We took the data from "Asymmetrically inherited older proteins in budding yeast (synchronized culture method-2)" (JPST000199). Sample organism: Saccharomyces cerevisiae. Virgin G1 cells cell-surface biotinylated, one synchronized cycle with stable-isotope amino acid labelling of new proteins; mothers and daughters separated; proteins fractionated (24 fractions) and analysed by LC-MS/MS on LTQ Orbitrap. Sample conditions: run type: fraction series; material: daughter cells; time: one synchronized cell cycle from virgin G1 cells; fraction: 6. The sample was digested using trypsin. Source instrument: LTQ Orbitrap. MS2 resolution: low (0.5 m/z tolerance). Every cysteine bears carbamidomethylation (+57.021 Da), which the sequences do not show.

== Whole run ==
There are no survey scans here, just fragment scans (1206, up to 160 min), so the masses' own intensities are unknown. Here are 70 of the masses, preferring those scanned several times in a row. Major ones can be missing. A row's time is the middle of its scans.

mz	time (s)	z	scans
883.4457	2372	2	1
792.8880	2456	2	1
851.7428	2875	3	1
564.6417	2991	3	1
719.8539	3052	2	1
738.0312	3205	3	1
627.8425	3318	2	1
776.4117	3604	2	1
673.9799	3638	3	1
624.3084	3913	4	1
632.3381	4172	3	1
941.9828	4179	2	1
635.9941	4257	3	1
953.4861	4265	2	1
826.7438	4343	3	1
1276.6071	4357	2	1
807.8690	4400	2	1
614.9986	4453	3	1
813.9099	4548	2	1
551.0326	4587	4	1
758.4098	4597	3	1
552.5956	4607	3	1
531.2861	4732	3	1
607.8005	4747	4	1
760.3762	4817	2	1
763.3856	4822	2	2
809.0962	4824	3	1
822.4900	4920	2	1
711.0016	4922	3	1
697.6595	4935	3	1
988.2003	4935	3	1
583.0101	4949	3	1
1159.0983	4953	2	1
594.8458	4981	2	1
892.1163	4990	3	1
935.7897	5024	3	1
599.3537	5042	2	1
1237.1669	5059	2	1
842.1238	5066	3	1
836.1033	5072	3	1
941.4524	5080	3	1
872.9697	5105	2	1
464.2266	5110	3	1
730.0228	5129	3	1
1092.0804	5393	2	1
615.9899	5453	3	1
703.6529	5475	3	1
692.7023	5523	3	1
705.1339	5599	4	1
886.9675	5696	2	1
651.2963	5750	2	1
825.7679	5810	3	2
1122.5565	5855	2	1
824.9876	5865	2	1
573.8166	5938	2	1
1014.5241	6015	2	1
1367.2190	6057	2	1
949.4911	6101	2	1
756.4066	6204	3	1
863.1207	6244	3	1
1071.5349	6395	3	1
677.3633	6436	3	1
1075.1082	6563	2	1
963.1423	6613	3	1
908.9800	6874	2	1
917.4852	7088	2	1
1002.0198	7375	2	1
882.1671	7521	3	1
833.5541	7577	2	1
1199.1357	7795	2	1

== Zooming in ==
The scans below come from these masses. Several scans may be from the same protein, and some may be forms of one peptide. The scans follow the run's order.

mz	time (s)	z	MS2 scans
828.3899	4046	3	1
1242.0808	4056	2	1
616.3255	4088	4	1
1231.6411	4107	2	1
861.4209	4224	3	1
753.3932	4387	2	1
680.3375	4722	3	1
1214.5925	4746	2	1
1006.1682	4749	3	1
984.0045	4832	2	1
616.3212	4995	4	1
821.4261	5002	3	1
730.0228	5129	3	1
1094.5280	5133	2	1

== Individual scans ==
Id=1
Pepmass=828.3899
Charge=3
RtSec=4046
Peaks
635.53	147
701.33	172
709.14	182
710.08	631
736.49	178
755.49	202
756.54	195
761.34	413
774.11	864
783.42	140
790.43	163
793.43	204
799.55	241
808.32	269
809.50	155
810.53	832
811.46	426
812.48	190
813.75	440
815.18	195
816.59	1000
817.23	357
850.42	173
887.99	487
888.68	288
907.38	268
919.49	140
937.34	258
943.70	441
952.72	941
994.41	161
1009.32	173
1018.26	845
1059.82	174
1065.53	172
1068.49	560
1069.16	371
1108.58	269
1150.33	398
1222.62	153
Shortlist:
* SPYTMEVEKPVNGGSGNTEMVTR, very high, 99%
Protein: Uncharacterized protein YML079W (YML079W, Q03629)
Annotation: 952.72 [y18^2], 774.11 [y15^2], 1018.26 [y19^2], 710.08 [y14^2], 1068.49 [y20^2], 887.99 [y17^2], 1150.33 [y21^2], 817.23 [b16^2], 1108.58 [y11], 808.32 [b7], 907.38 [y8], 937.34 [b8], 799.55 [y22^3], 709.14 [b6], 736.49 [y6 or b14-18^2], 850.42 [y7], 1065.53 [b9], 994.41 [y9], 809.50 [b7+i], 1222.62 [y12], 635.53 [y18^3 or y5]

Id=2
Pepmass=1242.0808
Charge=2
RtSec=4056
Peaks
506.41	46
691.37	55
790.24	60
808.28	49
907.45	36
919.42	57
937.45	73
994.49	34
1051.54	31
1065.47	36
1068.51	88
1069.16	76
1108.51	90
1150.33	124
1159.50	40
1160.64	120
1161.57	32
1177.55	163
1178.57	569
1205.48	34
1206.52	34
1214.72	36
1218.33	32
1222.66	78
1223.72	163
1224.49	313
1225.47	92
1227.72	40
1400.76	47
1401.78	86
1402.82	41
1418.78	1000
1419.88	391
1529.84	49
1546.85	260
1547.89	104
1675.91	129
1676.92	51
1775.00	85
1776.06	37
The same neutral mass as scan 1, in a different charge state and at about the same time. Shared peaks include that scan's b8, b9, y8, y9, y11, y12, y20^2 and y21^2.
Shortlist:
* SPYTMEVEKPVNGGSGNTEMVTR, very high, 99%
Protein: Uncharacterized protein YML079W (YML079W, Q03629)
Annotation: 1418.78 [y14], 1419.88 [y14+i], 1546.85 [y15], 1675.91 [y16], 1150.33 [y21^2], 1547.89 [y15+i], 1108.51 [y11], 1068.51 [y20^2], 1401.78 [y14-17], 1775.00 [y17], 1222.66 [y12], 937.45 [b8], 919.42 [b8-18], 691.37 [b6-18], 1676.92 [y16+i], 1529.84 [y15-17], 1400.76 [y14-18], 506.41 [y4], 1402.82 [y14-17+i], 1776.06 [y17+i], 1065.47 [b9], 907.45 [y8], 994.49 [y9], 1051.54 [y10]

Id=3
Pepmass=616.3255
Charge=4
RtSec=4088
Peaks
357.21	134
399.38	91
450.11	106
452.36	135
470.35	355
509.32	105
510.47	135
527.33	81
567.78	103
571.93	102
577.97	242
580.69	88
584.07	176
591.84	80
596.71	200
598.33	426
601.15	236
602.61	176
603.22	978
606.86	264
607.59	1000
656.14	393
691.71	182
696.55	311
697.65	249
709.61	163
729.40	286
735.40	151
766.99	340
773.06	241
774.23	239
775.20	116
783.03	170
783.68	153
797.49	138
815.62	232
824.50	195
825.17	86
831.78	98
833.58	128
Shortlist:
* ETDKEVVLTHPADETTSVHILK, very high, 99%
Protein: Glucose-6-phosphate 1-epimerase (YMR099C, Q03161)
Annotation: 607.59 [y11^2], 603.22 [b5], 656.14 [y12^2], 696.55 [y6], 783.03 [b14^2], 797.49 [y7], 510.47 [y4], 833.58 [b15^2], 571.93 [y10^2], 831.78 [y15^2]

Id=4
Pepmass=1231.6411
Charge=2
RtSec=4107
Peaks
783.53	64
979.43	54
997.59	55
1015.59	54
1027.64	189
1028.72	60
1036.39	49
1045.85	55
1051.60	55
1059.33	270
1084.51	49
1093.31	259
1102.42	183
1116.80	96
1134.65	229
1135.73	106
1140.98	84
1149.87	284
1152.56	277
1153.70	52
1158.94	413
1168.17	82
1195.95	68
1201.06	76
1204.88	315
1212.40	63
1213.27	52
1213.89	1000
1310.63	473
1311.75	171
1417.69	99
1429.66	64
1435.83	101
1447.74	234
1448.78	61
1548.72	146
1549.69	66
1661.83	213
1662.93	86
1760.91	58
Shortlist:
* ETDKEVVLTHPADETTSVHILK, very high, 99%
Protein: Glucose-6-phosphate 1-epimerase (YMR099C, Q03161)
Annotation: 1213.89 [y11], 1310.63 [y12], 1158.94 [b21^2], 1152.56 [b10], 1059.33 [y19^2], 1447.74 [y13], 1134.65 [b10-18], 1661.83 [y15], 1027.64 [y9], 1311.75 [y12+i], 1548.72 [y14], 1135.73 [b10-18+i], 1435.83 [b13], 1417.69 [b13-18], 1116.80 [y20^2], 1662.93 [y15+i], 1549.69 [y14+i], 1429.66 [y13-18], 783.53 [b7-18], 1448.78 [y13+i], 1028.72 [y9+i], 1760.91 [y16], 997.59 [b9-18], 1015.59 [b9], 1153.70 [b10+i]

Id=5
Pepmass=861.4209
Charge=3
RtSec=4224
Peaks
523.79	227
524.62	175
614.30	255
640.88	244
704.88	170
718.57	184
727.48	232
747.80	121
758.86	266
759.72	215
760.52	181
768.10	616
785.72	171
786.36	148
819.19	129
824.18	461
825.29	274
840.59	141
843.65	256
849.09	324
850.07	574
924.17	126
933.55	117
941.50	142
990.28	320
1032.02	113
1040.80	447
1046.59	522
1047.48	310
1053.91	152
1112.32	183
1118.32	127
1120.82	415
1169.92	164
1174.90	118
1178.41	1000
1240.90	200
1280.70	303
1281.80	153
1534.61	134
Shortlist:
* LNDCTNEAQQKPLETLIHENSK, very high, 99%
Protein: Small ribosomal subunit protein mS43 (MRP1, P10662)
Annotation: 1178.41 [y20^2], 1046.59 [b9], 824.18 [y21^3 or y14-18^2], 1040.80 [y18^2], 1120.82 [y19^2], 990.28 [y17^2], 1047.48 [b9+i], 1280.70 [y11], 614.30 [y5], 640.88 [y11^2], 727.48 [y6], 718.57 [b6], 704.88 [y12^2], 1281.80 [y11+i], 1053.91 [b18^2], 941.50 [y8], 840.59 [y7], 1118.32 [b19^2], 924.17 [y16-18^2], 747.80 [y19^3 or b13-18^2]

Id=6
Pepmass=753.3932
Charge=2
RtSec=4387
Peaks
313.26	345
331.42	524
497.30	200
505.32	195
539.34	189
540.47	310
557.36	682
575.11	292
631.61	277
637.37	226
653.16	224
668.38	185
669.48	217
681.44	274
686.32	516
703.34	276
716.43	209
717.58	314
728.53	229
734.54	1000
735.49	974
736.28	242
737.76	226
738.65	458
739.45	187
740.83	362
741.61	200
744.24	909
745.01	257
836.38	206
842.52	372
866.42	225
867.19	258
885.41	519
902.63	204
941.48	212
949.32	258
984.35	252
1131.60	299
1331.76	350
Shortlist:
* MIIFVSEEPERR, very high, 99%
Protein: Polyphosphatidylinositol phosphatase INP53 (INP53, Q12271)
Annotation: 744.24 [precursor-18^2], 557.36 [y4], 331.42 [y2], 686.32 [y5], 1331.76 [b11], 313.26 [y2-18], 1131.60 [y9-17], 575.11 [y9^2], 631.61 [y10^2], 949.32 [b8], 669.48 [y5-17], 902.63 [y7], 505.32 [b4], 539.34 [y4-18], 668.38 [y5-18]

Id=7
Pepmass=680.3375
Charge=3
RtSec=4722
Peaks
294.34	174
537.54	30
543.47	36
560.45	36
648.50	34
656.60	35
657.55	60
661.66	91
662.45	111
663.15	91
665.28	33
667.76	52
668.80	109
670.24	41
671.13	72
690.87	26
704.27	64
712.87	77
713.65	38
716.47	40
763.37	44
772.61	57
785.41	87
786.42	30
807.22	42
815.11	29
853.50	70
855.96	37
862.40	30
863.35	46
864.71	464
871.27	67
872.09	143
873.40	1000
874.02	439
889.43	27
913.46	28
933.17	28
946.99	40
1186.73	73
Shortlist: none found

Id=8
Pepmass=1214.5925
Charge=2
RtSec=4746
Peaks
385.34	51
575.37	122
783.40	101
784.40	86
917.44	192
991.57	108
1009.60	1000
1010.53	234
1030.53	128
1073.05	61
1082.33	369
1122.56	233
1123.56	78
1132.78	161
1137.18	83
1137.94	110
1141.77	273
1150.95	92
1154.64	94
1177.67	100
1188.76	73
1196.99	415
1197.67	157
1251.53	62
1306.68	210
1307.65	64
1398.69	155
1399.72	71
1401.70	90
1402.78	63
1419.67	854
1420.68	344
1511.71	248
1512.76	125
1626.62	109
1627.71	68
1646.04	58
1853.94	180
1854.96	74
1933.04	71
Shortlist:
* HQHGDKVDIFEIPETGEYSVK, very high, 99%
Protein: Fatty acid synthase subunit alpha (FAS2, P19097)
Annotation: 1009.60 [y9], 1419.67 [b12], 1082.33 [y19^2], 1420.68 [b12+i], 1141.77 [b20^2], 1511.71 [y13], 1010.53 [y9+i], 1122.56 [y10], 1306.68 [b11], 917.44 [b8], 1853.94 [y16], 1398.69 [y12], 1030.53 [b9], 1512.76 [y13+i], 575.37 [b5], 1626.62 [y14], 991.57 [y9-18], 783.40 [y7], 1177.67 [b10], 1401.70 [b12-18], 1137.18 [y20-18^2], 1123.56 [y10+i], 1854.96 [y16+i], 1399.72 [y12+i], 1933.04 [b17], 1307.65 [b11+i], 1251.53 [y11], 1073.05 [y19-18^2], 385.34 [b3-18]

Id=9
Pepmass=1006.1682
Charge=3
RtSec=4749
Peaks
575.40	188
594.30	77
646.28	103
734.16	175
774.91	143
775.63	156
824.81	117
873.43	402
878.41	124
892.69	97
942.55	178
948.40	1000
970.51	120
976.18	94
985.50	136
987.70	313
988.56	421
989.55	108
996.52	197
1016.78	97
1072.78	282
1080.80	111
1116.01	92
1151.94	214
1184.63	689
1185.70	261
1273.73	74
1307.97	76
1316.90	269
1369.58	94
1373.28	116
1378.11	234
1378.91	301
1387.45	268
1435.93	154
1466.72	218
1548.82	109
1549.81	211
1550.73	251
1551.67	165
Shortlist:
* SSPISNEAAKPSFSFPGKPVDVQAPTDDK, very high, 99%
Protein: Nucleoporin NUP1 (NUP1, P20676)
Annotation: 948.40 [y27^3], 1184.63 [y11], 988.56 [y9], 873.43 [y8], 1072.78 [b21^2], 1316.90 [y25^2], 1185.70 [y11+i], 1550.73 [b15], 1378.11 [b27^2], 1466.72 [y14], 1151.94 [y22^2], 575.40 [y5], 734.16 [y14^2], 1551.67 [b15+i], 1435.93 [b28^2], 985.50 [b10], 878.41 [y25^3], 970.51 [y9-18], 824.81 [b16^2], 1373.28 [y26^2], 1080.80 [y20^2], 989.55 [y9+i], 646.28 [y6], 1016.78 [y19^2], 1116.01 [y21^2]

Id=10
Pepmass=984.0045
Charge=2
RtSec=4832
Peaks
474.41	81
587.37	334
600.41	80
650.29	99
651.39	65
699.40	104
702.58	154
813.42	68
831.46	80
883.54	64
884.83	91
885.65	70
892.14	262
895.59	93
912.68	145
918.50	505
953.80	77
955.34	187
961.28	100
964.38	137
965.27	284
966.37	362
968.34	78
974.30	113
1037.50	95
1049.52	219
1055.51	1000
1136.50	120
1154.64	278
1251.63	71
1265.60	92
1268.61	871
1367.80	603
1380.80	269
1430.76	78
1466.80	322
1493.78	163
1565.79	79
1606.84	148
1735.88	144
Shortlist:
* AIGCVVVNVHSEDIIEGR, very high, 99%
Protein: Fimbrin (SAC6, P32599)
Annotation: 1055.51 [y9], 1268.61 [y11], 1367.80 [y12], 918.50 [y8], 587.37 [y5], 1466.80 [y13], 1154.64 [y10], 1380.80 [b13], 892.14 [y16^2], 1049.52 [b10], 1493.78 [b14], 702.58 [y6], 1606.84 [b15], 912.68 [b9], 1735.88 [b16], 1136.50 [b11 or y10-18], 699.40 [b7], 1037.50 [y9-18], 895.59 [b9-17], 1265.60 [b12], 474.41 [y4], 831.46 [y7], 600.41 [b6], 1565.79 [y14], 1251.63 [y11-17]

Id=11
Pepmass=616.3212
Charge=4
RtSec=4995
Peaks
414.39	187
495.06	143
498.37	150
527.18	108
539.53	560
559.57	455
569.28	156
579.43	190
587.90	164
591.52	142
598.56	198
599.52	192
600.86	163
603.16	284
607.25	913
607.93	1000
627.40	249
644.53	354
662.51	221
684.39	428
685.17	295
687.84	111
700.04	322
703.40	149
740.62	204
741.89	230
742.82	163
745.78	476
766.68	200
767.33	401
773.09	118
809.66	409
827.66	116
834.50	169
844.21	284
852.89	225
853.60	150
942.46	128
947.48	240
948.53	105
Shortlist:
* EVHLELMKDPISQDSLETIHK, very high, 99%
Protein: Carnitine O-acetyltransferase, mitochondrial (CAT2, P32796)
Annotation: 745.78 [y19^3], 684.39 [y12^2], 644.53 [b11-18^2], 700.04 [y18^3], 627.40 [y5], 741.89 [y13^2], 740.62 [y6], 579.43 [y10^2], 414.39 [y7^2], 834.50 [b7-18], 498.37 [y4], 703.40 [b6-18], 942.46 [y8], 827.66 [y7]

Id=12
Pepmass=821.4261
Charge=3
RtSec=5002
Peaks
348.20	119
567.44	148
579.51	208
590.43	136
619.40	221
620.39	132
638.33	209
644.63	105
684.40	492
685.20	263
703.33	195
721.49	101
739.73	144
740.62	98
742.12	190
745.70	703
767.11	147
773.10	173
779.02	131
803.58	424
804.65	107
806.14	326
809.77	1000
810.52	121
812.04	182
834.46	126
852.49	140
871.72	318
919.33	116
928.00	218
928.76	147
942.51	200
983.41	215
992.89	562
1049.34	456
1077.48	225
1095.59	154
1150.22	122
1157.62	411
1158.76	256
Same neutral mass as scan 11, in a different charge state and at about the same time. The peaks in common include scan 11's y8, y10^2, y12^2, y13^2 and y19^3.
Shortlist:
* EVHLELMKDPISQDSLETIHK, very high, 99%
Protein: Carnitine O-acetyltransferase, mitochondrial (CAT2, P32796)
Annotation: 745.70 [y19^3], 992.89 [y17^2], 684.40 [y12^2], 1049.34 [y18^2], 1157.62 [y10], 806.14 [y14^2], 871.72 [y15^2], 1077.48 [b9-18], 619.40 [y16^3], 928.00 [y16^2], 983.41 [b17^2 or y17-18^2], 579.51 [y10^2], 942.51 [y8], 703.33 [b6-18], 742.12 [y13^2], 1095.59 [b9], 852.49 [b7], 590.43 [b5-18], 834.46 [b7-18], 348.20 [b3-18], 721.49 [b6]

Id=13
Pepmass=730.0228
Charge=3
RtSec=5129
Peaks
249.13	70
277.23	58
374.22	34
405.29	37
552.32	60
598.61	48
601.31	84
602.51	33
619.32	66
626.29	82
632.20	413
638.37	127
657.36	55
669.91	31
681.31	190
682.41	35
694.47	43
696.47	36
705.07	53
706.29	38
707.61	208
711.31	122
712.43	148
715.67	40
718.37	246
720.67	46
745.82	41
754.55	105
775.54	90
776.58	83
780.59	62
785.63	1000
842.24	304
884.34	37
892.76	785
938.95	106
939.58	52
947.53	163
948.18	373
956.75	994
Shortlist:
* YLQTIRPFCNDVETFER, very high, 99%
Protein: Carnitine O-acetyltransferase, mitochondrial (CAT2, P32796)
Annotation: 785.63 [y12^2], 956.75 [y15^2], 892.76 [y14^2], 842.24 [y13^2], 707.61 [y11^2], 681.31 [y5], 947.53 [y15-18^2], 638.37 [y15^3 or b10-18^2], 754.55 [b12^2], 775.54 [b6], 601.31 [b5-18], 249.13 [a2], 619.32 [b5], 780.59 [y6], 552.32 [y4], 277.23 [b2], 705.07 [b11^2], 405.29 [b3], 682.41 [y5+i], 602.51 [b5-18+i]

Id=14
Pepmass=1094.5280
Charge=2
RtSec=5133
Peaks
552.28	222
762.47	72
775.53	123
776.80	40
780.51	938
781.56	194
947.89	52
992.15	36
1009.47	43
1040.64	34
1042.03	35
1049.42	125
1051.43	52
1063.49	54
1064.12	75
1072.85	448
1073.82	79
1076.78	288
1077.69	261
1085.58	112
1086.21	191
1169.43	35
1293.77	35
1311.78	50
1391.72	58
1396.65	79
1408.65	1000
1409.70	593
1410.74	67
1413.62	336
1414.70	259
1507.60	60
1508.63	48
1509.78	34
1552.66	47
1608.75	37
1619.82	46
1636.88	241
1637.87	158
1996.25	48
The same neutral mass as scan 13, in a different charge state and at about the same time. Recurring here: that scan's b6, y4 and y6.
Shortlist:
* YLQTIRPFCNDVETFER, high, 90%
Protein: Carnitine O-acetyltransferase, mitochondrial (CAT2, P32796)
Annotation: 1408.65 [b11], 780.51 [y6], 1409.70 [b11+i], 1413.62 [y11], 1414.70 [y11+i], 1636.88 [b13], 552.28 [y4], 781.56 [y6+i], 1637.87 [b13+i], 775.53 [b6], 1085.58 [precursor-18^2], 1396.65 [y11-17], 762.47 [y6-18], 1507.60 [b12], 1391.72 [b11-17], 1508.63 [b12+i], 1552.66 [y12-17], 1619.82 [b13-17], 1009.47 [y8], 1608.75 [a13], 1293.77 [b10], 1169.43 [y9]

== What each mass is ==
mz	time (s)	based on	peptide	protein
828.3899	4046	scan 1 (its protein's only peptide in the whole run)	SPYTMEVEKPVNGGSGNTEMVTR	YML079W (rests on one peptide)
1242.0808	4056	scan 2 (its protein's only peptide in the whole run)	SPYTMEVEKPVNGGSGNTEMVTR	YML079W (rests on one peptide)
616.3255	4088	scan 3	ETDKEVVLTHPADETTSVHILK	YMR099C
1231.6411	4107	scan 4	ETDKEVVLTHPADETTSVHILK	YMR099C
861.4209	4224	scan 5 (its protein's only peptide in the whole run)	LNDCTNEAQQKPLETLIHENSK	MRP1 (rests on one peptide)
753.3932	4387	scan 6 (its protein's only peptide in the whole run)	MIIFVSEEPERR	INP53 (rests on one peptide)
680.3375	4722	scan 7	unassigned	-
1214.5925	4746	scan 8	HQHGDKVDIFEIPETGEYSVK	FAS2
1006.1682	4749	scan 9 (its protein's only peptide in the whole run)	SSPISNEAAKPSFSFPGKPVDVQAPTDDK	NUP1 (rests on one peptide)
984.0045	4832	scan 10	AIGCVVVNVHSEDIIEGR	SAC6
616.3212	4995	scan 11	EVHLELMKDPISQDSLETIHK	CAT2
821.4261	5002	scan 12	EVHLELMKDPISQDSLETIHK	CAT2
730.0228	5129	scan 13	YLQTIRPFCNDVETFER	CAT2
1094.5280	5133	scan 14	YLQTIRPFCNDVETFER	CAT2

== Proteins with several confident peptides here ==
- Scans 11, 12, 13 and 14: 2 peptides of Carnitine O-acetyltransferase, mitochondrial (CAT2, P32796). These scans cover residues 89-105 and 305-325 of its 670 residues.